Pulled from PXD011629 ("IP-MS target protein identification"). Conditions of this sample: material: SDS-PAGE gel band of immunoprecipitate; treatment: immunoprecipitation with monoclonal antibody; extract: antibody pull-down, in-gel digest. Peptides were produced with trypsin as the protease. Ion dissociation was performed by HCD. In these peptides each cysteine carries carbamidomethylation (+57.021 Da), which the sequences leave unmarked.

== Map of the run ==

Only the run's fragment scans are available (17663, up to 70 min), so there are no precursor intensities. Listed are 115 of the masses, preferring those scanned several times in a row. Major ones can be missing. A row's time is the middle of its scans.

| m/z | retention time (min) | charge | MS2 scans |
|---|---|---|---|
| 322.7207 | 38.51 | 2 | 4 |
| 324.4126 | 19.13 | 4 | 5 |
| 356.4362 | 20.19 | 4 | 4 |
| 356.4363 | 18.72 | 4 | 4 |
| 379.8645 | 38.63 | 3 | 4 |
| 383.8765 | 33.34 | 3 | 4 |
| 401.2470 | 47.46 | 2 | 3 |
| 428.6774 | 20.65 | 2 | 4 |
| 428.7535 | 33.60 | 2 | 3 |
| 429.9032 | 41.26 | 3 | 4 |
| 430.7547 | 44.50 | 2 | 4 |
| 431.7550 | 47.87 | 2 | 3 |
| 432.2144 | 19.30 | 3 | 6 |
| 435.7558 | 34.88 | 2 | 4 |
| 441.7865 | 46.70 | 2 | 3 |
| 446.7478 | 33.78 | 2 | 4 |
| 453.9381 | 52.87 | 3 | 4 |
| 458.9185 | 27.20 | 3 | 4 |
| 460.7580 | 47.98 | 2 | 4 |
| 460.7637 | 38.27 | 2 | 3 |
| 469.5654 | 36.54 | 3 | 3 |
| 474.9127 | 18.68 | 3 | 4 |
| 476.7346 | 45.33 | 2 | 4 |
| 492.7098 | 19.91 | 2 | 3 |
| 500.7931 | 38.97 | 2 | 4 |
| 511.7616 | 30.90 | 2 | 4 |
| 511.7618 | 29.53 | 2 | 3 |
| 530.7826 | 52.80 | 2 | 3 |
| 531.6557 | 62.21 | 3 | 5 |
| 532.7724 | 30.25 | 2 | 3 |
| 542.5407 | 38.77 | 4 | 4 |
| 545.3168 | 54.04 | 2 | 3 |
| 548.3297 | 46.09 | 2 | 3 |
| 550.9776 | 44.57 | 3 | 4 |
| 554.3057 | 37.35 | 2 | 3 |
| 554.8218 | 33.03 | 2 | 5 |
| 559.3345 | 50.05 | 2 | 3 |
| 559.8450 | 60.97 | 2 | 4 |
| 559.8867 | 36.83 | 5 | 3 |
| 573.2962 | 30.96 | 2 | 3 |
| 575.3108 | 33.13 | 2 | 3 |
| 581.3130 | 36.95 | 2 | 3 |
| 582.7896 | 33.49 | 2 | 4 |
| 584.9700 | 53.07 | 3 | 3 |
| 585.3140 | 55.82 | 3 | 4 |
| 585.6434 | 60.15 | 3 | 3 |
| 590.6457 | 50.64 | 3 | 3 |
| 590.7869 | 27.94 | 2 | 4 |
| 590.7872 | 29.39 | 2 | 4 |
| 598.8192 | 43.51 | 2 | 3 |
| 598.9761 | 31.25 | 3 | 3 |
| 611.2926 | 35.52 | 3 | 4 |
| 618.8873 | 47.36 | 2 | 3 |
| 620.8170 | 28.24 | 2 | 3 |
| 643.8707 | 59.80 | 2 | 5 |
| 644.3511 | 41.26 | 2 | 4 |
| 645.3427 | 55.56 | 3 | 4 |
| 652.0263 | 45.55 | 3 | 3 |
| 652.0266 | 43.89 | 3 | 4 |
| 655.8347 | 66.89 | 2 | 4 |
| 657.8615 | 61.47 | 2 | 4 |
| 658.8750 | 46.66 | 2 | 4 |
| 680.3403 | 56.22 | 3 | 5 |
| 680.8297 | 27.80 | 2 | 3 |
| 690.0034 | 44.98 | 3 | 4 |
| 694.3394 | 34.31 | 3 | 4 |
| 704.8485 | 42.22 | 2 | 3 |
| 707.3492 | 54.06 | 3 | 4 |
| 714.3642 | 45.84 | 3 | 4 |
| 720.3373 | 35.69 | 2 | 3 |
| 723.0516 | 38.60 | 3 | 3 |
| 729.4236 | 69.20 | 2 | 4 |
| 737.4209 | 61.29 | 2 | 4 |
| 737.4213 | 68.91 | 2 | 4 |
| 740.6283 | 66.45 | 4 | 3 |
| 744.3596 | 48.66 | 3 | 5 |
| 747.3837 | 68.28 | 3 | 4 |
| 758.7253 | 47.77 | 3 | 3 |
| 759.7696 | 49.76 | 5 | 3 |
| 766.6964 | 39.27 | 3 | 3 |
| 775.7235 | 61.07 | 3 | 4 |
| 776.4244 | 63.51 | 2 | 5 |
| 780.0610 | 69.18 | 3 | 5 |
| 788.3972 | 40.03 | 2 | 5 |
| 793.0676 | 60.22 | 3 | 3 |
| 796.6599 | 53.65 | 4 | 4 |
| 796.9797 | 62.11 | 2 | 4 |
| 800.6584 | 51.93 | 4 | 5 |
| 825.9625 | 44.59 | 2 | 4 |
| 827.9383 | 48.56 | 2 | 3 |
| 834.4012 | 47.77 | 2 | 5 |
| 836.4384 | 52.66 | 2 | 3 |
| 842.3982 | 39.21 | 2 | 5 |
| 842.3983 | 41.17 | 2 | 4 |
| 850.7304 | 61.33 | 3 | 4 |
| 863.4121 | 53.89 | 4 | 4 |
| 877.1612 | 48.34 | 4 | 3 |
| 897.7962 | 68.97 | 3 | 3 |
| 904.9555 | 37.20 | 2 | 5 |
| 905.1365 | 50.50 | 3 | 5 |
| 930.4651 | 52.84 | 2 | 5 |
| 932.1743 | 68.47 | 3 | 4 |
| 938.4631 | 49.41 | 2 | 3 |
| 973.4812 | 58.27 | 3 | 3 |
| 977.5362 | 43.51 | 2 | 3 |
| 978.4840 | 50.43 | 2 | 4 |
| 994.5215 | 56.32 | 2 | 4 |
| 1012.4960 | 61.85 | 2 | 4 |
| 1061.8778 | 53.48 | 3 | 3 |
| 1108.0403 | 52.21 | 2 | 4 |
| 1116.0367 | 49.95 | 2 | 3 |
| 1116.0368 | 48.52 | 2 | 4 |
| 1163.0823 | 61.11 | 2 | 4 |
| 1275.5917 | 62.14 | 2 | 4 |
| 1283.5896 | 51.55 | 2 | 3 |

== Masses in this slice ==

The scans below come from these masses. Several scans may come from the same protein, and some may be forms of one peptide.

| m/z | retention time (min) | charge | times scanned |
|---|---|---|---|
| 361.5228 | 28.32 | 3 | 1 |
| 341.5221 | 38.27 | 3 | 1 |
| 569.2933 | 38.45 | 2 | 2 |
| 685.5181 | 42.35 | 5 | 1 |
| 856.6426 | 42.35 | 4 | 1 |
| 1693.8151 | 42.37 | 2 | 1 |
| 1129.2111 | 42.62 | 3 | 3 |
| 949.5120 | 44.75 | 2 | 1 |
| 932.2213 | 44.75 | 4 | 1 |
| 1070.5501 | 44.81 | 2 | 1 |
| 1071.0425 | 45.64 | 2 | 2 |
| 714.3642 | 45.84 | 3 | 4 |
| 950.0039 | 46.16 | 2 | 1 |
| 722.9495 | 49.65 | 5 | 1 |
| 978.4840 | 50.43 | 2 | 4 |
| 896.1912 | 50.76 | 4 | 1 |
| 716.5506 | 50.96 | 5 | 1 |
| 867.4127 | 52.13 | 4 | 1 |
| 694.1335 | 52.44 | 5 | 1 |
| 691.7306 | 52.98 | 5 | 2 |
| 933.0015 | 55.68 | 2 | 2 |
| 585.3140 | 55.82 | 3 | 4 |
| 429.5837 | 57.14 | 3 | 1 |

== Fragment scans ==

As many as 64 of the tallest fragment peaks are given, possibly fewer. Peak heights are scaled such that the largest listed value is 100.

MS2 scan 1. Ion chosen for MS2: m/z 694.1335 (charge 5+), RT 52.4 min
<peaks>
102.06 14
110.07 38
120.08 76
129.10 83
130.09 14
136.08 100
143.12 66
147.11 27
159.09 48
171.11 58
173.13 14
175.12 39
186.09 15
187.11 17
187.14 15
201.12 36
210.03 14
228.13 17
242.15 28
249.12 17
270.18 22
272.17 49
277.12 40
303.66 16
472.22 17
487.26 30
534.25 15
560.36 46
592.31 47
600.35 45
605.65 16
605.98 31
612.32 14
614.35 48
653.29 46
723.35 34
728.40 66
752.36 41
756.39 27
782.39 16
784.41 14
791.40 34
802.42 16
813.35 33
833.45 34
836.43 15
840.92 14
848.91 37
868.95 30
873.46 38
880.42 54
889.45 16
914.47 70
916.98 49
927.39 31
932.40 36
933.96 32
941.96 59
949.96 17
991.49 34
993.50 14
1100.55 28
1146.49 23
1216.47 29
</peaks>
Marked peaks: y1 at 175.12, y2 at 272.17, y4 at 487.26, y5 at 600.35, y6 at 802.42, y7 at 873.46, y13++ at 791.40, y14++ at 848.91, y16++ at 941.96, y17++ at 991.49, b2 at 186.09, b7 at 813.35, b8 at 927.39, b10 at 1216.47, y6-H2O at 784.41, y13-H2O++ at 782.39, y15-H2O++ at 889.45, int. VVA at 270.18, immonium E at 102.06, immonium H at 110.07, immonium F at 120.08, immonium W at 159.09
Candidate peptides:
  ANEFHDVNCEVVAVSVDSHFSHLAW(ox)INTPR (0.40)
  something else (0.60)

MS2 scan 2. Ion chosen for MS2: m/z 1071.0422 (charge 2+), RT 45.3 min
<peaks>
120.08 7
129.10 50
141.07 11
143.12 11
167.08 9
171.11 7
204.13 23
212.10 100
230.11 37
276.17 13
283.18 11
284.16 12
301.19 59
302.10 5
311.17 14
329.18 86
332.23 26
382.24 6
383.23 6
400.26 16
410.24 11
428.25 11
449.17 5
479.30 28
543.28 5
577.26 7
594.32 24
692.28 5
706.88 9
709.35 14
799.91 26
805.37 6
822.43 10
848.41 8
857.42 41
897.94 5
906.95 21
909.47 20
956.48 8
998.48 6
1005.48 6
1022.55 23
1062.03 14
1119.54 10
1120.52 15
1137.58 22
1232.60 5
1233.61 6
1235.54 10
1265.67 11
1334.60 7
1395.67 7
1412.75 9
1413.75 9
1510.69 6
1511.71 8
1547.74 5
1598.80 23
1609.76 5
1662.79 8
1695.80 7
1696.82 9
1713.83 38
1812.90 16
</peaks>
Marked peaks: y2 at 204.13, y3 at 332.23, y4 at 479.30, y5 at 594.32, y6 at 709.35, y7 at 822.43, y8 at 909.47, y9 at 1022.55, y10 at 1137.58, y11 at 1265.67, y12 at 1412.75, y12++ at 706.88, y14 at 1598.80, y14++ at 799.91, y15 at 1713.83, y15++ at 857.42, y16 at 1812.90, y16++ at 906.95, y17++ at 956.48, b3 at 230.11, b4 at 329.18, b5 at 428.25, b6 at 543.28, b11 at 1119.54, b15 at 1547.74, b16 at 1662.79, y1-H2O at 129.10, y15-H2O++ at 848.41, y16-H2O++ at 897.94, b2-H2O at 141.07, b3-H2O at 212.10, b4-H2O at 311.17, b5-H2O at 410.24, a4 at 301.19, a5 at 400.26, precursor-H2O++ at 1062.03, int. AV-CO at 143.12, int. AV at 171.11, int. FK at 276.17, int. N(deam)GE at 302.10, int. N(deam)GEF at 449.17, immonium F at 120.08, y12 M+1 at 1413.75
Candidate peptides:
  GTAVVN(deam)GEFKDLSLDDFKGK (0.99)

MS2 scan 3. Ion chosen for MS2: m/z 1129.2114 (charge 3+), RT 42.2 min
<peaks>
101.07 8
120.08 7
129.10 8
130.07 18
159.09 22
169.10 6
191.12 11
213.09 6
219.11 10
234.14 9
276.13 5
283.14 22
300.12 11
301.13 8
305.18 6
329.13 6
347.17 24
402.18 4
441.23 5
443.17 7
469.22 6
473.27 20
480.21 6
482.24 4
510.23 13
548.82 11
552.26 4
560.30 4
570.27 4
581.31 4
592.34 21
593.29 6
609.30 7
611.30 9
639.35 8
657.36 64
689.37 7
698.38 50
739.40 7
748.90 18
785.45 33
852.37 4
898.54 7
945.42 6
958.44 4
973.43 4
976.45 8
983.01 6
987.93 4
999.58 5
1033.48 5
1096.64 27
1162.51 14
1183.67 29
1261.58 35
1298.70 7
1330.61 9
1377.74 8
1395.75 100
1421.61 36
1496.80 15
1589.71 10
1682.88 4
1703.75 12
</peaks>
Marked peaks: y2 at 234.14, y3 at 305.18, y5 at 473.27, y6 at 560.30, y7 at 657.36, y8 at 785.45, y9 at 898.54, y10 at 999.58, y11 at 1096.64, y11++ at 548.82, y12 at 1183.67, y12++ at 592.34, y13 at 1298.70, y14 at 1395.75, y14++ at 698.38, y15 at 1496.80, y15++ at 748.90, y16 at 1682.88, y19++ at 983.01, b2 at 219.11, b3 at 347.17, b4 at 510.23, b5 at 609.30, b8 at 976.45, b9 at 1033.48, b11 at 1261.58, b12 at 1421.61, b14 at 1589.71, b15 at 1703.75, b15++ at 852.37, b16++ at 945.42, y1-H2O at 129.10, y7-H2O at 639.35, y14-H2O at 1377.74, y14-H2O++ at 689.37, b8-H2O at 958.44, a2 at 191.12, a4 at 482.24, a5 at 581.31, int. PA at 169.10, int. PD at 213.09, int. FQ at 276.13, int. PAN at 283.14, int. PDS at 300.12, int. NW at 301.13, int. CPA at 329.13, int. NWT at 402.18, int. CPAN at 443.17, int. PANW at 469.22, int. PANWT at 570.27, int. PDSPTI at 611.30, immonium Q at 101.07, immonium F at 120.08, immonium W at 159.09
Candidate peptides:
  AFQYVETHGEVCPANWTPDSPTIKPSPAASK (0.99)

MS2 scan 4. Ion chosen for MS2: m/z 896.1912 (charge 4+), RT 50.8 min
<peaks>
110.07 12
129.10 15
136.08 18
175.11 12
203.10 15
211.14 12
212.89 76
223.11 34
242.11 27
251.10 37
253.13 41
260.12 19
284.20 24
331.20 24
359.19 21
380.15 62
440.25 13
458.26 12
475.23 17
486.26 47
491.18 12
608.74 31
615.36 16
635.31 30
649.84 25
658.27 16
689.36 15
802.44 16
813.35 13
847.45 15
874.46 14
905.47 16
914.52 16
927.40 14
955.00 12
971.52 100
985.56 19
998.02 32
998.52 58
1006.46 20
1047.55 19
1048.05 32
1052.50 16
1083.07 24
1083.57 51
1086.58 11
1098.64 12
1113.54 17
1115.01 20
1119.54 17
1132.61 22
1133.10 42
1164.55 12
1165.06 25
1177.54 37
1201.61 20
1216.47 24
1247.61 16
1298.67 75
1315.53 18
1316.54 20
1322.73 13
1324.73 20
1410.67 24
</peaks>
Marked peaks: y5 at 615.36, y7 at 914.52, y8 at 985.56, y9 at 1098.64, y11 at 1322.73, y14++ at 847.45, y17++ at 998.02, y18++ at 1047.55, y19++ at 1083.07, y20++ at 1132.61, b7 at 813.35, b8 at 927.40, b10 at 1216.47, b10++ at 608.74, b11 at 1315.53, b11++ at 658.27, y1-H2O at 129.10, immonium H at 110.07, y17++ M+1 at 998.52, y18++ M+1 at 1048.05, y19++ M+1 at 1083.57, y20++ M+1 at 1133.10, b11 M+1 at 1316.54
Candidate peptides:
  ANEFHDVNCEVVAVSVDSHFSHLAWINTPRK isolated at M+3 (0.90)

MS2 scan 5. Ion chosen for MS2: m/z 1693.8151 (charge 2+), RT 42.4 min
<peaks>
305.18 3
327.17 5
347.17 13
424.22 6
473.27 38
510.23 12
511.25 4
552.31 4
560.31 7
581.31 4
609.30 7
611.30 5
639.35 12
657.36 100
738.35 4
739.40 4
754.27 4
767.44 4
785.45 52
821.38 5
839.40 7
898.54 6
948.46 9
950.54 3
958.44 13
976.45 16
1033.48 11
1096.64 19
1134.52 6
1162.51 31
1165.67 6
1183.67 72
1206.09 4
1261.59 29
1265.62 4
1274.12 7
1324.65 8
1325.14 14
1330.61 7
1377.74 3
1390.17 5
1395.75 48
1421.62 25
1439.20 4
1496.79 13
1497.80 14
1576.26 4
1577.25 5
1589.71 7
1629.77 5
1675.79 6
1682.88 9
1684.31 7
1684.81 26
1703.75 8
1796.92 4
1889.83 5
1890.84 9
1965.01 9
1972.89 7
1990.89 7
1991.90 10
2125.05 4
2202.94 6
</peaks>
Marked peaks: y3 at 305.18, y5 at 473.27, y6 at 560.31, y7 at 657.36, y8 at 785.45, y9 at 898.54, y11 at 1096.64, y12 at 1183.67, y14 at 1395.75, y15 at 1496.79, y16 at 1682.88, y17 at 1796.92, y19 at 1965.01, y20 at 2125.05, y24++ at 1274.12, y25++ at 1324.65, b3 at 347.17, b4 at 510.23, b5 at 609.30, b6 at 738.35, b7 at 839.40, b8 at 976.45, b9 at 1033.48, b10 at 1162.51, b11 at 1261.59, b12 at 1421.62, b14 at 1589.71, b15 at 1703.75, b16 at 1889.83, b17 at 1990.89, b19 at 2202.94, y7-H2O at 639.35, y8-H2O at 767.44, y12-H2O at 1165.67, y14-H2O at 1377.74, y24-NH3++ at 1265.62, b7-H2O at 821.38, b8-H2O at 958.44, b17-H2O at 1972.89, a5 at 581.31, a8 at 948.46, a10 at 1134.52, precursor-H2O++ at 1684.31, precursor-NH3++ at 1684.81, int. SPAA at 327.17, int. PSPAA at 424.22, int. PDSPTI at 611.30, y25++ M+1 at 1325.14, y15 M+1 at 1497.80, b16 M+1 at 1890.84, b17 M+1 at 1991.90
Candidate peptides:
  AFQYVETHGEVCPANWTPDSPTIKPSPAASK isolated at M+1 (0.99)

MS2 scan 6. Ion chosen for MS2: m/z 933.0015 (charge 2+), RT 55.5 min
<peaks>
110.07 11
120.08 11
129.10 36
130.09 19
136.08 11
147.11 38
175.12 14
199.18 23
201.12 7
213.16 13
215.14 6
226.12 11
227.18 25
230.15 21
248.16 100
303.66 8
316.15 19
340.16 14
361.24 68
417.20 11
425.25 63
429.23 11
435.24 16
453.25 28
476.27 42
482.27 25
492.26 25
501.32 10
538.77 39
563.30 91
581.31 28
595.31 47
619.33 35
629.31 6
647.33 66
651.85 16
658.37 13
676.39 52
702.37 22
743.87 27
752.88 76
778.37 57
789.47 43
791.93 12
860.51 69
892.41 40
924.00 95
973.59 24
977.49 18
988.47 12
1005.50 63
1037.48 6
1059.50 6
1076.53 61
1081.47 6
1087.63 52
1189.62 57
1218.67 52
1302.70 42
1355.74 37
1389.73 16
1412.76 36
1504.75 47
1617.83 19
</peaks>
Marked peaks: y1 at 147.11, y2 at 248.16, y3 at 361.24, y4 at 476.27, y5 at 563.30, y6 at 676.39, y7 at 789.47, y8 at 860.51, y9 at 973.59, y10 at 1087.63, y11 at 1218.67, y12 at 1355.74, y13 at 1412.76, y15++ at 791.93, b2 at 226.12, b4 at 340.16, b5 at 453.25, b7 at 647.33, b8 at 778.37, b9 at 892.41, b10 at 1005.50, b11 at 1076.53, b11++ at 538.77, b12 at 1189.62, b12++ at 595.31, b13 at 1302.70, b13++ at 651.85, b14 at 1389.73, b15 at 1504.75, b15++ at 752.88, b16 at 1617.83, y1-H2O at 129.10, y1-NH3 at 130.09, y2-H2O at 230.15, b5-H2O at 435.24, b6-H2O at 492.26, b7-H2O at 629.31, b10-NH3 at 988.47, b11-NH3 at 1059.50, b15-H2O++ at 743.87, a5 at 425.25, a7 at 619.33, a10 at 977.49, precursor-H2O++ at 924.00, int. LL-CO at 199.18, int. LS at 201.12, int. LT at 215.14, int. LL at 227.18, int. LSD at 316.15, int. SDLT at 417.20, int. LLSD at 429.23, immonium H at 110.07
Candidate peptides:
  KN(-nh3)GGLGHMNIALLSDLTK (0.70)
  something else (0.30)

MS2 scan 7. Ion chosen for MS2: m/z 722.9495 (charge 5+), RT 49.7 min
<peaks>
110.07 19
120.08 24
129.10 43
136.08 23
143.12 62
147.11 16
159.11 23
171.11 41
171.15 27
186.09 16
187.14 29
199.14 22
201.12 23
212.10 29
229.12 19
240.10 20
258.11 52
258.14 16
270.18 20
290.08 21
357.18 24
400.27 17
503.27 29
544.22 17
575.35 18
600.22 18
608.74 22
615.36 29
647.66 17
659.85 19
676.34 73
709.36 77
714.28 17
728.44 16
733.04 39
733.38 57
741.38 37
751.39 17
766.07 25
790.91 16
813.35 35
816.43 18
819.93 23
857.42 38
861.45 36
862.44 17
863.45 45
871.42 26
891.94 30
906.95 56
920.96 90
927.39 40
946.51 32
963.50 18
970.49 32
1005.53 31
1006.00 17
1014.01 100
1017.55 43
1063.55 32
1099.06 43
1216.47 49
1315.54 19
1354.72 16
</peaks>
Marked peaks: y1 at 147.11, y3 at 400.27, y5 at 615.36, y6 at 728.44, y7 at 946.51, y8 at 1017.55, y11 at 1354.72, y12++ at 751.39, y13++ at 819.93, y14++ at 863.45, y15++ at 920.96, y16++ at 970.49, y17++ at 1014.01, y17+++ at 676.34, y18++ at 1063.55, y18+++ at 709.36, y19++ at 1099.06, y19+++ at 733.04, y20+++ at 766.07, b2 at 186.09, b6 at 714.28, b7 at 813.35, b8 at 927.39, b9++ at 544.22, b10 at 1216.47, b10++ at 608.74, b11 at 1315.54, y1-H2O at 129.10, b10-NH3++ at 600.22, int. VA-CO at 143.12, int. VA at 171.11, int. VV-CO at 171.15, int. VV at 199.14, int. EV-CO at 201.12, int. EV at 229.12, int. AVS at 258.14, int. VVA at 270.18, int. CE at 290.08, immonium H at 110.07, immonium F at 120.08, y19+++ M+1 at 733.38
Candidate peptides:
  ANEFHDVNCEVVAVSVDSHFSHLAW(diox)INTPRK (0.90)

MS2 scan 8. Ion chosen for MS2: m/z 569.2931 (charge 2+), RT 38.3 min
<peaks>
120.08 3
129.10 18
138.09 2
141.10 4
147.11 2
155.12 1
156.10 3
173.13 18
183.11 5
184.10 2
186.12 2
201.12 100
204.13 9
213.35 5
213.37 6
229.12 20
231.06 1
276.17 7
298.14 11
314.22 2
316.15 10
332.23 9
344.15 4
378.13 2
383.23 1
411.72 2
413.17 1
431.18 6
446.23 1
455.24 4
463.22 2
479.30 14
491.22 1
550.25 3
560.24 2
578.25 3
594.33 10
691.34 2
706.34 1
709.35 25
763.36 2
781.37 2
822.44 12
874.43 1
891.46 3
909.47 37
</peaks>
Relative to scan 2, this peptide measures about 1003.50 Da lighter. Shared peaks include scan 2's y2, y3, y4, y5, y6, y7 and y8.
Marked peaks: y1 at 147.11, y2 at 204.13, y3 at 332.23, y4 at 479.30, y5 at 594.33, y6 at 709.35, y7 at 822.44, y7++ at 411.72, y8 at 909.47, y8++ at 455.24, b2 at 229.12, b3 at 316.15, y1-H2O at 129.10, y2-H2O at 186.12, y3-H2O at 314.22, y6-H2O at 691.34, y8-H2O at 891.46, y8-H2O++ at 446.23, b3-H2O at 298.14, a2 at 201.12, int. DD at 231.06, int. FK at 276.17, int. LDD at 344.15, int. DDF at 378.13, int. SLDD at 431.18, int. LDDF at 491.22, immonium F at 120.08
Candidate peptides:
  DLSLDDFKGK (0.99)

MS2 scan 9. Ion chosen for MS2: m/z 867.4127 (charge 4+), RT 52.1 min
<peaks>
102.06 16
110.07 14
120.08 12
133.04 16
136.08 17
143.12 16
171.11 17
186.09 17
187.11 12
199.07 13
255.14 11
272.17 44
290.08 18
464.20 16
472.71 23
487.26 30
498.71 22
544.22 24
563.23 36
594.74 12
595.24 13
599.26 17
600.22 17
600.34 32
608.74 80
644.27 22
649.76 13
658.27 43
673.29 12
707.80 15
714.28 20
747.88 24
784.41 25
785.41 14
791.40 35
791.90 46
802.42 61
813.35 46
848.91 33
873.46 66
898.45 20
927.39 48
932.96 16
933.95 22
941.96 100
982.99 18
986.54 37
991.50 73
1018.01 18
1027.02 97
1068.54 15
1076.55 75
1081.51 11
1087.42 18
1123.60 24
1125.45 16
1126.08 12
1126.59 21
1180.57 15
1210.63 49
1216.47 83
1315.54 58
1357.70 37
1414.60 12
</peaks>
Relative to scan 7, the neutral mass is about 144.09 Da lighter. The peaks in common include scan 7's b2, b6, b7, b8, b9++, b10, b10++ and b11. Shifted by that mass, divided by the ion's charge: that scan's y7 to 802.42 (y6 here), y8 to 873.46 (y7 here), y11 to 1210.63 (y10 here), y13++ to 747.88 (y12++ here), y14++ to 791.40 (y13++ here).
Marked peaks: y2 at 272.17, y4 at 487.26, y5 at 600.34, y6 at 802.42, y7 at 873.46, y8 at 986.54, y9 at 1123.60, y10 at 1210.63, y11 at 1357.70, y12++ at 747.88, y13++ at 791.40, y14++ at 848.91, y15++ at 898.45, y16++ at 941.96, y17++ at 991.50, y18++ at 1027.02, y19++ at 1076.55, y20++ at 1126.08, b2 at 186.09, b5 at 599.26, b6 at 714.28, b7 at 813.35, b8 at 927.39, b8++ at 464.20, b9 at 1087.42, b9++ at 544.22, b10 at 1216.47, b10++ at 608.74, b11 at 1315.54, b11++ at 658.27, b12 at 1414.60, b12++ at 707.80, y2-NH3 at 255.14, y6-H2O at 784.41, y16-H2O++ at 932.96, y17-NH3++ at 982.99, y18-H2O++ at 1018.01, b10-NH3++ at 600.22, b11-NH3++ at 649.76, int. VA-CO at 143.12, int. VA at 171.11, int. VS at 187.11, int. CE at 290.08, immonium E at 102.06, immonium H at 110.07, immonium F at 120.08, immonium C(cam) at 133.04, y13++ M+1 at 791.90
Candidate peptides:
  ANEFHDVNCEVVAVSVDSHFSHLAW(ox)INTPR (0.90)

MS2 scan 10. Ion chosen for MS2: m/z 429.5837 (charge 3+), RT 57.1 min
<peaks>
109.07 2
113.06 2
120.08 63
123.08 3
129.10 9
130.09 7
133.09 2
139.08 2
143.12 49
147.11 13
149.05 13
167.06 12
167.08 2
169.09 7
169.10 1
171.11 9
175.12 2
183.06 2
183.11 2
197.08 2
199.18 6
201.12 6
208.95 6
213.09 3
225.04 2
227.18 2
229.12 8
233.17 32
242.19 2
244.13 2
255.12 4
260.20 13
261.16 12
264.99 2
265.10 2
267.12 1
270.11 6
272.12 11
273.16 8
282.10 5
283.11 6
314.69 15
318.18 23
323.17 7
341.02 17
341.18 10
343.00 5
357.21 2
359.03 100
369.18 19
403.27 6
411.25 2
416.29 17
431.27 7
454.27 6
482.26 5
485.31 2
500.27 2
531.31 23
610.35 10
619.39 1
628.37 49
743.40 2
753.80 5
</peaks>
Marked peaks: y1 at 147.11, y2 at 260.20, y4 at 416.29, y5 at 531.31, y6 at 628.37, y6++ at 314.69, y7 at 743.40, b2 at 171.11, b3 at 318.18, b4 at 431.27, y1-H2O at 129.10, y1-NH3 at 130.09, y2-H2O at 242.19, a2 at 143.12, a4 at 403.27, int. II-CO at 199.18, int. ID-CO at 201.12, int. DP at 213.09, int. II at 227.18, int. ID at 229.12, int. LF-CO at 233.17, int. LF at 261.16, int. PN(deam)G at 270.11, int. N(deam)GV at 272.12, int. PN(deam)GV at 369.18, int. PN(deam)GVI at 482.26, immonium F at 120.08
Candidate peptides:
  GLFIIDPN(deam)GVIK (0.99)

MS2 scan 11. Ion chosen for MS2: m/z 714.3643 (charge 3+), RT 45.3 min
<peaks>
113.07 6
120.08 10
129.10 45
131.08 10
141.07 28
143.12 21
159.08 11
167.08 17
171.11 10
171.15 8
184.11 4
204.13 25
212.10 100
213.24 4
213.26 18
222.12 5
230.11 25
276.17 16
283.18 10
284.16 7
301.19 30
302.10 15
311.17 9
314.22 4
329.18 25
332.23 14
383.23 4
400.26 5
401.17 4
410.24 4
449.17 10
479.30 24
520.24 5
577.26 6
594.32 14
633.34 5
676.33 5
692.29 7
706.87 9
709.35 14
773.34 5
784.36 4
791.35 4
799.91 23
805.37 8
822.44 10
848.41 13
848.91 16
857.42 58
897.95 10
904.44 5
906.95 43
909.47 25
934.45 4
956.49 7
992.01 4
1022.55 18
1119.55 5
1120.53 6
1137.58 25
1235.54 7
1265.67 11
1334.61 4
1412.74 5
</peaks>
Same neutral mass as scan 2, at another charge and at about the same time. Recurring here: that scan's y10, y11, y12, y12++, y14++, y15++, y16++ and y17++.
Marked peaks: y2 at 204.13, y3 at 332.23, y4 at 479.30, y5 at 594.32, y6 at 709.35, y7 at 822.44, y8 at 909.47, y9 at 1022.55, y10 at 1137.58, y11 at 1265.67, y11++ at 633.34, y12 at 1412.74, y12++ at 706.87, y14++ at 799.91, y15++ at 857.42, y16++ at 906.95, y17++ at 956.49, y18++ at 992.01, b2 at 159.08, b3 at 230.11, b4 at 329.18, y1-H2O at 129.10, y3-H2O at 314.22, y15-H2O++ at 848.41, y15-NH3++ at 848.91, y16-H2O++ at 897.95, b2-H2O at 141.07, b3-H2O at 212.10, b4-H2O at 311.17, b5-H2O at 410.24, a2 at 131.08, a4 at 301.19, int. AV-CO at 143.12, int. AV at 171.11, int. FK at 276.17, int. N(deam)GE at 302.10, int. VN(deam)GE at 401.17, int. N(deam)GEF at 449.17, int. EFKD at 520.24, immonium F at 120.08
Candidate peptides:
  GTAVVN(deam)GEFKDLSLDDFKGK (0.99)

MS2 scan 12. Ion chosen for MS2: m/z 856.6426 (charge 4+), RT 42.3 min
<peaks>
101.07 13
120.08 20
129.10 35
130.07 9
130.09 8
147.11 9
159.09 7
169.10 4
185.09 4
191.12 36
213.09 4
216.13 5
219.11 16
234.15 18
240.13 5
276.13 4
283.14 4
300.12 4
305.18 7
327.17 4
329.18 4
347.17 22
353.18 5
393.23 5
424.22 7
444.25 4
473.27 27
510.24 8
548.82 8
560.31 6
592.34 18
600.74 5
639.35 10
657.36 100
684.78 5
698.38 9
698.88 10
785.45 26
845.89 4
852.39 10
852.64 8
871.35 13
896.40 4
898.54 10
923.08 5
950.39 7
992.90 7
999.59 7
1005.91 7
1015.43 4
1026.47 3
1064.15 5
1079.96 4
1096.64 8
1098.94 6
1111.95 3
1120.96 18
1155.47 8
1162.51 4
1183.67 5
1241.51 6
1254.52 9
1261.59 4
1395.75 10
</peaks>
Against scan 3, this peptide measures about 37.93 Da heavier. The peaks in common include that scan's y9, y10, y11, y11++, y12, y12++, y14 and y14++. Moved by the same mass, divided by the ion's charge: that scan's b15++ to 871.35.
Marked peaks: y1 at 147.11, y2 at 234.15, y3 at 305.18, y5 at 473.27, y6 at 560.31, y7 at 657.36, y7++ at 329.18, y8 at 785.45, y8++ at 393.23, y9 at 898.54, y10 at 999.59, y11 at 1096.64, y11++ at 548.82, y12 at 1183.67, y12++ at 592.34, y14 at 1395.75, y14++ at 698.38, y28+++ at 1026.47, b2 at 219.11, b3 at 347.17, b4 at 510.24, b10++ at 600.74, b15++ at 871.35, b19++ at 1120.96, b24+++ at 923.08, b29+++ at 1064.15, y1-H2O at 129.10, y1-NH3 at 130.09, y2-H2O at 216.13, y7-H2O at 639.35, b17-H2O++ at 1005.91, b19-H2O++ at 1111.95, b20-H2O++ at 1155.47, b22-H2O++ at 1254.52, a2 at 191.12, precursor-NH3++++ at 852.39, int. PA at 169.10, int. SP at 185.09, int. PD at 213.09, int. PAA at 240.13, int. FQ at 276.13, int. PAN at 283.14, int. PDS at 300.12, int. SPAA at 327.17, int. PSPA at 353.18, int. PSPAA at 424.22, immonium Q at 101.07, immonium F at 120.08, immonium W at 159.09, y14++ M+1 at 698.88, precursor-NH3++++ M+1 at 852.64
Candidate peptides:
  AFQYVETHGEVCPANWTPDSPTIKPSPAASK and a calcium ion in place of two protons (+37.947 Da), position not fixed by the fragments (0.90)

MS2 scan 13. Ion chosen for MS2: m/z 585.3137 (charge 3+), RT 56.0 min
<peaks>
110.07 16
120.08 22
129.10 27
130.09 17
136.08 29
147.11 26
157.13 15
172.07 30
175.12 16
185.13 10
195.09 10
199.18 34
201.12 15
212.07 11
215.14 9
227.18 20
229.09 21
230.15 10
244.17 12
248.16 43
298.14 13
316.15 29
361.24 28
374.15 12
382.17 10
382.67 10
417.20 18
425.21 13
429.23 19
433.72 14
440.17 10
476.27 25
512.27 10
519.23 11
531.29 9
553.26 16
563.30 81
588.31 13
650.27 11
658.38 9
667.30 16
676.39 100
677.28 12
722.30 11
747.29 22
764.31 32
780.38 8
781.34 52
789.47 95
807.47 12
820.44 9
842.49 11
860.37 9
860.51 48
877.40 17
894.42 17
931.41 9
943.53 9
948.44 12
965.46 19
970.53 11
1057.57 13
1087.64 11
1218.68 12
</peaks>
Marked peaks: y1 at 147.11, y2 at 248.16, y3 at 361.24, y4 at 476.27, y5 at 563.30, y6 at 676.39, y7 at 789.47, y8 at 860.51, y10 at 1087.64, y11 at 1218.68, y16++ at 820.44, b2 at 172.07, b3 at 229.09, b7 at 667.30, b8 at 781.34, b9 at 894.42, b10 at 965.46, y1-H2O at 129.10, y1-NH3 at 130.09, y2-H2O at 230.15, y6-H2O at 658.38, b3-NH3 at 212.07, b5-NH3 at 382.17, b6-NH3 at 519.23, b7-NH3 at 650.27, b8-NH3 at 764.31, b8-NH3++ at 382.67, b9-NH3 at 877.40, b10-NH3 at 948.44, int. IA-CO at 157.13, int. IA at 185.13, int. GH at 195.09, int. LL-CO at 199.18, int. LS at 201.12, int. LT at 215.14, int. LL at 227.18, int. LSD-H2O at 298.14, int. LSD at 316.15, int. SDLT at 417.20, int. LLSD at 429.23, int. GHMN at 440.17, immonium H at 110.07
Candidate peptides:
  NGGLGHMNIALLSDLTK (0.99)

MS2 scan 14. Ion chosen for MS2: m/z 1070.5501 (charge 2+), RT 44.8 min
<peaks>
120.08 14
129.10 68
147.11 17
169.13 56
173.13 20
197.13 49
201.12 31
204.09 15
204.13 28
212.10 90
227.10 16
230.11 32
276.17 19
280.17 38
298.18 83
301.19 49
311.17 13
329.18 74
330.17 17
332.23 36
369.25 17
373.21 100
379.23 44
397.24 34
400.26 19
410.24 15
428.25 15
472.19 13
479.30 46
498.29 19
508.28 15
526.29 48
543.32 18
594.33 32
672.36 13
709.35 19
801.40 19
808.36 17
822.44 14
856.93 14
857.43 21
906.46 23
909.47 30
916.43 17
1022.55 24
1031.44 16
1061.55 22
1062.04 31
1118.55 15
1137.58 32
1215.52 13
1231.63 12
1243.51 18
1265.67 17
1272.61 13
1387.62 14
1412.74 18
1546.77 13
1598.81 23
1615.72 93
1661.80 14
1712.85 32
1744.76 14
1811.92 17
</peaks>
Compared with scan 2, the neutral mass is about 0.98 Da lighter. The peaks in common include scan 2's y6, y7, y8, y9, y10, y11, y12 and y14. Shifted by that mass, divided by the ion's charge: scan 2's b11 to 1118.55, b15 to 1546.77, b16 to 1661.80, y15 to 1712.85, y15++ to 856.93.
Marked peaks: y1 at 147.11, y2 at 204.13, y3 at 332.23, y4 at 479.30, y5 at 594.33, y6 at 709.35, y7 at 822.44, y8 at 909.47, y9 at 1022.55, y10 at 1137.58, y11 at 1265.67, y12 at 1412.74, y14 at 1598.81, y15 at 1712.85, y15++ at 856.93, y16 at 1811.92, y16++ at 906.46, b3 at 230.11, b4 at 329.18, b5 at 428.25, b11 at 1118.55, b12 at 1231.63, b15 at 1546.77, b16 at 1661.80, y1-H2O at 129.10, b3-H2O at 212.10, b4-H2O at 311.17, b5-H2O at 410.24, a4 at 301.19, a5 at 400.26, precursor-H2O++ at 1061.55, precursor-NH3++ at 1062.04, int. LS-CO at 173.13, int. LS at 201.12, int. FK at 276.17, immonium F at 120.08, y15++ M+1 at 857.43
Candidate peptides:
  GTAVVNGEFKDLSLDDFKGK (0.99)

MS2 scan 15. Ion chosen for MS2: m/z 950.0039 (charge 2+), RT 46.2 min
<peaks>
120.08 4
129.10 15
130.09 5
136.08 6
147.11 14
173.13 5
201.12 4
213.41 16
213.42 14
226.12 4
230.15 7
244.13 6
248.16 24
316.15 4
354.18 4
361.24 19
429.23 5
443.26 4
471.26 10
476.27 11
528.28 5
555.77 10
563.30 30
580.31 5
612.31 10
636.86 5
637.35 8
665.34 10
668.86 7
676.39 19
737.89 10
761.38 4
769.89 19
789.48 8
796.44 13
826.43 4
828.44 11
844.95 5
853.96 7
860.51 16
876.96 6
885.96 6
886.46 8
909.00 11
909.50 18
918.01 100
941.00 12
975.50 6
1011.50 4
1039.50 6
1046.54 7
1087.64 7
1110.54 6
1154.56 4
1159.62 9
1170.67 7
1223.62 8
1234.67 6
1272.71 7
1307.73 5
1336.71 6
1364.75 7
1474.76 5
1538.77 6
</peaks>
Compared with scan 13, this peptide measures about 145.07 Da heavier. Recurring here: scan 13's y2, y3, y4, y5, y6, y7, y8 and y10. Moved by the same mass: that scan's b9 to 1039.50 (b10 here), b10 to 1110.54 (b11 here).
Marked peaks: y1 at 147.11, y2 at 248.16, y3 at 361.24, y4 at 476.27, y5 at 563.30, y6 at 676.39, y7 at 789.48, y8 at 860.51, y10 at 1087.64, y11 at 1234.67, y16++ at 828.44, y17++ at 885.96, b2 at 244.13, b5 at 471.26, b6 at 528.28, b7 at 665.34, b10 at 1039.50, b11 at 1110.54, b11++ at 555.77, b12 at 1223.62, b12++ at 612.31, b13 at 1336.71, b13++ at 668.86, b15 at 1538.77, b15++ at 769.89, b16++ at 826.43, b17++ at 876.96, y1-H2O at 129.10, y1-NH3 at 130.09, y2-H2O at 230.15, y11-CH4SO at 1170.67, y12-CH4SO at 1307.73, y13-CH4SO at 1364.75, y16-CH4SO++ at 796.44, y17-CH4SO++ at 853.96, b2-H2O at 226.12, b10-CH4SO at 975.50, b11-CH4SO at 1046.54, b12-CH4SO at 1159.62, b13-CH4SO at 1272.71, b15-CH4SO at 1474.76, a5 at 443.26, a7 at 637.35, precursor-CH4SO++ at 918.01, precursor-H2O++ at 941.00, int. LS-CO at 173.13, int. LS at 201.12, int. LSD at 316.15, int. LLSD at 429.23, y17++ M+1 at 886.46
Candidate peptides:
  KN(deam)GGLGHM(ox)NIALLSDLTK (0.99)

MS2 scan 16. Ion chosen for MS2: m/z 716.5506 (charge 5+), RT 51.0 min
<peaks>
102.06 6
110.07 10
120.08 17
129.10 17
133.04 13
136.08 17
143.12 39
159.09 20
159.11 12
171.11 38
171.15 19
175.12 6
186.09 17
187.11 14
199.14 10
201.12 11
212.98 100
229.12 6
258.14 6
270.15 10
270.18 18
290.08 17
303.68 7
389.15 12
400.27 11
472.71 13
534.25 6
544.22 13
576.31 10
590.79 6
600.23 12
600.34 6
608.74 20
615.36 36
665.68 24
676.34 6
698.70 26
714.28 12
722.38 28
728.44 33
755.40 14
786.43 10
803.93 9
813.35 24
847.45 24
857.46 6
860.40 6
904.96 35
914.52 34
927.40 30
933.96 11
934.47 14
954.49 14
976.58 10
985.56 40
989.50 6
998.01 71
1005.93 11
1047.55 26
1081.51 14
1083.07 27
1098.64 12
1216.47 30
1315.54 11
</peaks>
Compared with scan 7, this peptide measures about 31.99 Da lighter. The peaks in common include that scan's b8, b9++, b10, b10++, b11, y3, y5 and y6. Moved by the same mass, divided by the ion's charge: that scan's y7 to 914.52, y8 to 985.56, y13++ to 803.93, y14++ to 847.45, y15++ to 904.96.
Marked peaks: y3 at 400.27, y5 at 615.36, y6 at 728.44, y7 at 914.52, y8 at 985.56, y9 at 1098.64, y13++ at 803.93, y14++ at 847.45, y15++ at 904.96, y16++ at 954.49, y17++ at 998.01, y17+++ at 665.68, y18++ at 1047.55, y18+++ at 698.70, y19++ at 1083.07, y19+++ at 722.38, y20+++ at 755.40, b2 at 186.09, b6 at 714.28, b7 at 813.35, b8 at 927.40, b9++ at 544.22, b10 at 1216.47, b10++ at 608.74, b11 at 1315.54, y1-H2O at 129.10, y17-NH3++ at 989.50, b10-NH3++ at 600.23, int. VA-CO at 143.12, int. VS-CO at 159.11, int. VA at 171.11, int. VV-CO at 171.15, int. VS at 187.11, int. VV at 199.14, int. EV-CO at 201.12, int. EV at 229.12, int. AVS at 258.14, int. VVA at 270.18, int. CE at 290.08, int. CEV at 389.15, immonium E at 102.06, immonium H at 110.07, immonium F at 120.08, immonium C(cam) at 133.04, immonium W at 159.09
Candidate peptides:
  ANEFHDVNCEVVAVSVDSHFSHLAWINTPRK (0.99)

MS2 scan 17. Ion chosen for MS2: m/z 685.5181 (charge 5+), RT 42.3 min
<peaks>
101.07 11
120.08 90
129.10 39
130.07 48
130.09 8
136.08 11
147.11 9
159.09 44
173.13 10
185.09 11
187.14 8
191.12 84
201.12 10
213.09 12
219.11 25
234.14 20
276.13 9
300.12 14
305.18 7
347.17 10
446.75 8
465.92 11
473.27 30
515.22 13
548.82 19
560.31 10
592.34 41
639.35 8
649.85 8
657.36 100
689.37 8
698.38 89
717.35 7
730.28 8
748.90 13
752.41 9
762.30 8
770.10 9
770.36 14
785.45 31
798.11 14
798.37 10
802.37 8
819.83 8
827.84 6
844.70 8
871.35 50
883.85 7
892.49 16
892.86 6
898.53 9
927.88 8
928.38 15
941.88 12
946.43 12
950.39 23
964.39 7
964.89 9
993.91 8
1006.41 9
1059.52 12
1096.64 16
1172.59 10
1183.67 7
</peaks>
Same neutral mass as scan 12, at another charge and at about the same time. A modification may sit on another residue here, which would move the fragments between the two sites. Recurring here: scan 12's y7, y8, y9, y11, y11++, y12, y12++ and y14++.
Marked peaks: y1 at 147.11, y2 at 234.14, y3 at 305.18, y5 at 473.27, y6 at 560.31, y7 at 657.36, y8 at 785.45, y9 at 898.53, y11 at 1096.64, y11++ at 548.82, y12 at 1183.67, y12++ at 592.34, y13++ at 649.85, y14++ at 698.38, y14+++ at 465.92, y15++ at 748.90, b2 at 219.11, b3 at 347.17, b12++ at 730.28, b15++ at 871.35, b16++ at 964.39, y1-H2O at 129.10, y1-NH3 at 130.09, y7-H2O at 639.35, y14-H2O++ at 689.37, a2 at 191.12, int. SP at 185.09, int. PD at 213.09, int. FQ at 276.13, int. PDS at 300.12, immonium Q at 101.07, immonium F at 120.08, immonium Y at 136.08, immonium W at 159.09, b16++ M+1 at 964.89
Candidate peptides:
  AFQYVETHGEVCPANWTPDSPTIKPSPAASK, carrying a calcium ion in place of two protons (+37.947 Da) at an undetermined site (0.90)

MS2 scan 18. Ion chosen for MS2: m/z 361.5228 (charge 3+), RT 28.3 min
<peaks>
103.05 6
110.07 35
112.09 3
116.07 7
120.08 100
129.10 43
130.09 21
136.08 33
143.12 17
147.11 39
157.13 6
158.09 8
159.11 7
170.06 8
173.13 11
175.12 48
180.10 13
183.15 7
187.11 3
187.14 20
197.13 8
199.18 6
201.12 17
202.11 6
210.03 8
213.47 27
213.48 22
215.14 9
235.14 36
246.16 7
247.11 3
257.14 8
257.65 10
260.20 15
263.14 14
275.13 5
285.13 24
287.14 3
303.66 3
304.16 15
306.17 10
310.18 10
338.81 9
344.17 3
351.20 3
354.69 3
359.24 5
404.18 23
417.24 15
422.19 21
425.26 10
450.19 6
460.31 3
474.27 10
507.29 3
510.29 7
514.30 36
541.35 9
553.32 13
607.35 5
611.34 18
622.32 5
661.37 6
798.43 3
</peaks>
Marked peaks: y1 at 175.12, y2 at 304.16, y3 at 417.24, y4 at 514.30, y4++ at 257.65, y5 at 661.37, y6 at 798.43, b2 at 285.13, b3 at 422.19, y1-NH3 at 158.09, y2-NH3 at 287.14, b3-H2O at 404.18, a2 at 257.14, immonium H at 110.07, immonium R-NH3 at 112.09, immonium F at 120.08
Candidate peptides:
  FHHFPIER (0.99)

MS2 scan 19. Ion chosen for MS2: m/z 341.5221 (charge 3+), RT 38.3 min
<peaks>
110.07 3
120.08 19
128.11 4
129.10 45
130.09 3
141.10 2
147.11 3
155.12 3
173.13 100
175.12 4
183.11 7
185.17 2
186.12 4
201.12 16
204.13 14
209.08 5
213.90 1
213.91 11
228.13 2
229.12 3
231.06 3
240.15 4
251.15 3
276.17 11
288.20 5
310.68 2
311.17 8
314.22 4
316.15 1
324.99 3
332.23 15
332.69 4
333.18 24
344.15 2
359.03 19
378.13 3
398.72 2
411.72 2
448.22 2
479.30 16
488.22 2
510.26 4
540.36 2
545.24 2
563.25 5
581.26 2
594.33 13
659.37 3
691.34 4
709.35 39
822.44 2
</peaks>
Against scan 8, the neutral mass is about 115.03 Da lighter. Shared peaks include that scan's y1, y2, y3, y4, y5, y6, y7 and y7++. Moved by the same mass: scan 8's b3 to 201.12 (b2 here).
Marked peaks: y1 at 147.11, y2 at 204.13, y3 at 332.23, y4 at 479.30, y4++ at 240.15, y5 at 594.33, y6 at 709.35, y7 at 822.44, y7++ at 411.72, b2 at 201.12, y1-H2O at 129.10, y1-NH3 at 130.09, y2-H2O at 186.12, y3-H2O at 314.22, b2-H2O at 183.11, a2 at 173.13, int. LD at 229.12, int. DD at 231.06, int. FK at 276.17, int. SLD at 316.15, int. LDD at 344.15, int. DDF at 378.13, int. DFKG at 448.22, immonium F at 120.08
Candidate peptides:
  LSLDDFKGK (0.99)

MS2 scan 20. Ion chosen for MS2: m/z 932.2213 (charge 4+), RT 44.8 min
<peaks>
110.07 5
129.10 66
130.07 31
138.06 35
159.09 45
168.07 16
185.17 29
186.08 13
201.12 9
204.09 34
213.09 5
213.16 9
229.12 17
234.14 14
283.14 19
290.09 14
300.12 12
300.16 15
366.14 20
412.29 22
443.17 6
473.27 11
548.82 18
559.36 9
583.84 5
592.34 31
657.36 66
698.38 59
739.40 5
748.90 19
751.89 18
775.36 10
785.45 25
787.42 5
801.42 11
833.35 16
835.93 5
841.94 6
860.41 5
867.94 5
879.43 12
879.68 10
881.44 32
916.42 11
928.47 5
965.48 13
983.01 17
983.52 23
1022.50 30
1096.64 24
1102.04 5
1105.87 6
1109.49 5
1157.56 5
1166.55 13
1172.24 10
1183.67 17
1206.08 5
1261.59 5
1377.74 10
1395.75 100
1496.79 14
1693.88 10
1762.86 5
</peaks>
Compared with scan 3, the neutral mass is about 340.24 Da heavier. Recurring here: that scan's y11++, y12, y12++, y14, y14++, y15, y15++ and y19++. Shifted by that mass, divided by the ion's charge: scan 3's b2 to 559.36 (b5 here), b15++ to 1022.50 (b18++ here).
Marked peaks: y2 at 234.14, y5 at 473.27, y7 at 657.36, y8 at 785.45, y11 at 1096.64, y11++ at 548.82, y12 at 1183.67, y12++ at 592.34, y14 at 1395.75, y14++ at 698.38, y15 at 1496.79, y15++ at 748.90, y16++ at 841.94, y19++ at 983.01, b2 at 213.16, b4 at 412.29, b5 at 559.36, b13++ at 751.89, b14++ at 801.42, b15++ at 881.44, b17++ at 965.48, b18++ at 1022.50, y1-H2O at 129.10, y14-H2O at 1377.74, b20-NH3++ at 1157.56, b21-NH3++ at 1206.08, a2 at 185.17, int. VE-CO at 201.12, int. PD at 213.09, int. VE at 229.12, int. PAN at 283.14, int. PDS at 300.12, int. CPAN at 443.17, immonium H at 110.07, immonium W at 159.09, y19++ M+1 at 983.52
Candidate peptides:
  LVKAFQYVETHGEVCPANWTPDSPTIKPSPAASK (0.90)

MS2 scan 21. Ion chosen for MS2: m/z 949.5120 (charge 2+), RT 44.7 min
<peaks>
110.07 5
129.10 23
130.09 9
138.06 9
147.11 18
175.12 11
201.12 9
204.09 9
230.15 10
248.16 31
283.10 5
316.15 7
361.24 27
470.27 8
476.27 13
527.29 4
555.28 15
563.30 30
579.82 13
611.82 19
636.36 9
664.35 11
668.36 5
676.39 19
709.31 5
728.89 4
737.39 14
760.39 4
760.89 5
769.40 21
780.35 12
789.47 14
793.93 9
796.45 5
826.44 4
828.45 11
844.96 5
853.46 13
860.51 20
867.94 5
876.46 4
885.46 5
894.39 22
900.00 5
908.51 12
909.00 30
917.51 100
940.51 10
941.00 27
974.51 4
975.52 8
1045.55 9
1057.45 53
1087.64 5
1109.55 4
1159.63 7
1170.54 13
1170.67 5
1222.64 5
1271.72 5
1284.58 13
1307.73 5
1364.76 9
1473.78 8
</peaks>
Against scan 15, this peptide measures about 0.98 Da lighter. The peaks in common include that scan's y3, y4, y5, y6, y7, y8, y10 and y16++. Moved by the same mass, divided by the ion's charge: scan 15's b5 to 470.27, b6 to 527.29, b7 to 664.35, b11 to 1109.55, b11++ to 555.28.
Marked peaks: y1 at 147.11, y2 at 248.16, y3 at 361.24, y4 at 476.27, y5 at 563.30, y6 at 676.39, y7 at 789.47, y8 at 860.51, y10 at 1087.64, y16++ at 828.45, y17++ at 885.46, b5 at 470.27, b6 at 527.29, b7 at 664.35, b11 at 1109.55, b11++ at 555.28, b12 at 1222.64, b12++ at 611.82, b13++ at 668.36, b15++ at 769.40, b17++ at 876.46, y1-H2O at 129.10, y1-NH3 at 130.09, y2-H2O at 230.15, y11-CH4SO at 1170.67, y12-CH4SO at 1307.73, y13-CH4SO at 1364.76, y16-CH4SO++ at 796.45, y17-CH4SO++ at 853.46, b10-CH4SO at 974.51, b11-CH4SO at 1045.55, b13-CH4SO at 1271.72, b15-CH4SO at 1473.78, b15-H2O++ at 760.39, b15-NH3++ at 760.89, b17-NH3++ at 867.94, a7 at 636.36, precursor-CH4SO++ at 917.51, precursor-H2O++ at 940.51, precursor-NH3++ at 941.00, int. LS at 201.12, int. LSD at 316.15, immonium H at 110.07
Candidate peptides:
  KNGGLGHM(ox)NIALLSDLTK (0.99)

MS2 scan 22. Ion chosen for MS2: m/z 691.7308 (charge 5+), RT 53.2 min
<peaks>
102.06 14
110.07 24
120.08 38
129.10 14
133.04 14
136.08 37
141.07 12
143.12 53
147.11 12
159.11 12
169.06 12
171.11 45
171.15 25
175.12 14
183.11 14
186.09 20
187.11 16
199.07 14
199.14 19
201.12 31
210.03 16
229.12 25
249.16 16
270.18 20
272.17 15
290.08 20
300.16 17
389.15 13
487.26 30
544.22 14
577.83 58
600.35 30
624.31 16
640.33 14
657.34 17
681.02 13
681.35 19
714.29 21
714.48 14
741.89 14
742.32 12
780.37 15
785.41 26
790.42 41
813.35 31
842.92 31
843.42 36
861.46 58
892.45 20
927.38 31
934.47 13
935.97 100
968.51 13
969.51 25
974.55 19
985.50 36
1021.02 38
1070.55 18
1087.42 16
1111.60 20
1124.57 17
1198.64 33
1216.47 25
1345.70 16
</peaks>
Relative to scan 9, the neutral mass is about 12.00 Da lighter. The peaks in common include scan 9's b6, b7, b9, b9++, b10, y2, y4 and y5. Moved by the same mass: that scan's y6 to 790.42, y7 to 861.46, y8 to 974.55, y9 to 1111.60, y10 to 1198.64.
Marked peaks: y1 at 175.12, y2 at 272.17, y4 at 487.26, y5 at 600.35, y6 at 790.42, y7 at 861.46, y8 at 974.55, y9 at 1111.60, y10 at 1198.64, y11 at 1345.70, y12++ at 741.89, y13++ at 785.41, y14++ at 842.92, y15++ at 892.45, y16++ at 935.97, y16+++ at 624.31, y17++ at 985.50, y17+++ at 657.34, y18++ at 1021.02, y18+++ at 681.02, y19++ at 1070.55, y22+++ at 843.42, b2 at 186.09, b6 at 714.29, b7 at 813.35, b9 at 1087.42, b9++ at 544.22, b10 at 1216.47, b2-NH3 at 169.06, int. VA-CO at 143.12, int. VS-CO at 159.11, int. VA at 171.11, int. VV-CO at 171.15, int. VS at 187.11, int. VV at 199.14, int. EV-CO at 201.12, int. EV at 229.12, int. VVA at 270.18, int. CE at 290.08, int. CEV at 389.15, immonium E at 102.06, immonium H at 110.07, immonium F at 120.08, immonium C(cam) at 133.04, y18+++ M+1 at 681.35
Candidate peptides:
  ANEFHDVNCEVVAVSVDSHFSHLAW(kyn)INTPR (0.90)

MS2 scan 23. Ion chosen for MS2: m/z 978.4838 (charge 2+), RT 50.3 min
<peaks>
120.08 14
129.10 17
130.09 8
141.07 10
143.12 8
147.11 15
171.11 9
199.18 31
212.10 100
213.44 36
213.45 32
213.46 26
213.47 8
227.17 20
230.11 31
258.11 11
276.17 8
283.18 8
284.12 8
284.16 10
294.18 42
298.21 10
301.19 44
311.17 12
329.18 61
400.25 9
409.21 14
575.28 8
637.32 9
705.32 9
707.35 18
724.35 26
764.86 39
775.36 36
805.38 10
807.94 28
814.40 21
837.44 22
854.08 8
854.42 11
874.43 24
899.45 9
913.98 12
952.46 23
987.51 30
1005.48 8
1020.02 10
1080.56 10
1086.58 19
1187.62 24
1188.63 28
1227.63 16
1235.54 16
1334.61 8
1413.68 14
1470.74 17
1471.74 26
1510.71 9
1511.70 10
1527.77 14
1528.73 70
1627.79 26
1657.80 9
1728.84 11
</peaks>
Compared with scan 2, this peptide measures about 185.12 Da lighter. Shared peaks include scan 2's b3 and b4. Moved by the same mass: that scan's y3 to 147.11 (y1 here), y4 to 294.18 (y2 here), y5 to 409.21 (y3 here), y7 to 637.32 (y5 here), y8 to 724.35 (y6 here).
Marked peaks: y1 at 147.11, y2 at 294.18, y3 at 409.21, y5 at 637.32, y6 at 724.35, y7 at 837.44, y8 at 952.46, y9 at 1080.56, y10 at 1227.63, y12 at 1413.68, y12++ at 707.35, y13 at 1528.73, y13++ at 764.86, y14 at 1627.79, y14++ at 814.40, y16++ at 899.45, b3 at 230.11, b4 at 329.18, y1-H2O at 129.10, y1-NH3 at 130.09, y2-H2O at 276.17, y13-H2O at 1510.71, y13-NH3 at 1511.70, b2-H2O at 141.07, b3-H2O at 212.10, b4-H2O at 311.17, a4 at 301.19, int. AV-CO at 143.12, int. AV at 171.11, immonium F at 120.08
Candidate peptides:
  GTAVVN(deam)GEFKDLSLDDFK (0.99)

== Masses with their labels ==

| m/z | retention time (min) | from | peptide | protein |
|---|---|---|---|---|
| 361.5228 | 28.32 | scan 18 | FHHFPIER | ZAP70 |
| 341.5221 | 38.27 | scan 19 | LSLDDFKGK | PRDX3 |
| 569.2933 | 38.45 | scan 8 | DLSLDDFKGK | PRDX3 |
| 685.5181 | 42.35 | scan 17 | AFQYVETHGEVCPANWTPDSPTIKPSPAASK with a calcium ion in place of two protons (+37.947 Da); the site is not settled | PRDX3 |
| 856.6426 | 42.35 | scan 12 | AFQYVETHGEVCPANWTPDSPTIKPSPAASK + a calcium ion in place of two protons (+37.947 Da) (site open) | PRDX3 |
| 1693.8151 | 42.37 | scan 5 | AFQYVETHGEVCPANWTPDSPTIKPSPAASK isolated at M+1 | PRDX3 |
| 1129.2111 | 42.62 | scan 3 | AFQYVETHGEVCPANWTPDSPTIKPSPAASK | PRDX3 |
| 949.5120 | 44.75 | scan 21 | KNGGLGHM(ox)NIALLSDLTK | PRDX3 |
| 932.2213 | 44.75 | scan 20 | LVKAFQYVETHGEVCPANWTPDSPTIKPSPAASK | PRDX3 |
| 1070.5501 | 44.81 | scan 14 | GTAVVNGEFKDLSLDDFKGK | PRDX3 |
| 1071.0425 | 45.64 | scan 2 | GTAVVN(deam)GEFKDLSLDDFKGK | PRDX3 |
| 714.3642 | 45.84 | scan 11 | GTAVVN(deam)GEFKDLSLDDFKGK | PRDX3 |
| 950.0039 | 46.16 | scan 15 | KN(deam)GGLGHM(ox)NIALLSDLTK | PRDX3 |
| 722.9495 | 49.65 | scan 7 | ANEFHDVNCEVVAVSVDSHFSHLAW(diox)INTPRK | PRDX3 |
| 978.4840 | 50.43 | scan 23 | GTAVVN(deam)GEFKDLSLDDFK | PRDX3 |
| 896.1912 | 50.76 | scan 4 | ANEFHDVNCEVVAVSVDSHFSHLAWINTPRK isolated at M+3 | PRDX3 |
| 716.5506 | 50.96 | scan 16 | ANEFHDVNCEVVAVSVDSHFSHLAWINTPRK | PRDX3 |
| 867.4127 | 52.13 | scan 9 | ANEFHDVNCEVVAVSVDSHFSHLAW(ox)INTPR | PRDX3 |
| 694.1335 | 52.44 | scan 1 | ANEFHDVNCEVVAVSVDSHFSHLAW(ox)INTPR (only a guess) | PRDX3, if the peptide is right |
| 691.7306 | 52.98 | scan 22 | ANEFHDVNCEVVAVSVDSHFSHLAW(kyn)INTPR | PRDX3 |
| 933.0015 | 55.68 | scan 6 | KN(-nh3)GGLGHMNIALLSDLTK (uncertain) | PRDX3, if the peptide is right |
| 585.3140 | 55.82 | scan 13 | NGGLGHMNIALLSDLTK | PRDX3 |
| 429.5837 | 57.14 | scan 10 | GLFIIDPN(deam)GVIK | PRDX3 |

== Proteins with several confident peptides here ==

- Scans 2, 3, 4, 5, 7, 8, 9, 10, 11, 12, 13, 14, 15, 16, 17, 19, 20, 21, 22 and 23: 11 peptides of Thioredoxin-dependent peroxide reductase, mitochondrial (PRDX3, P30048, Homo sapiens). These scans cover residues 74-93, 119-166, 185-196 and 215-248 of its 256 residues. Scans 1 and 6 may belong here too.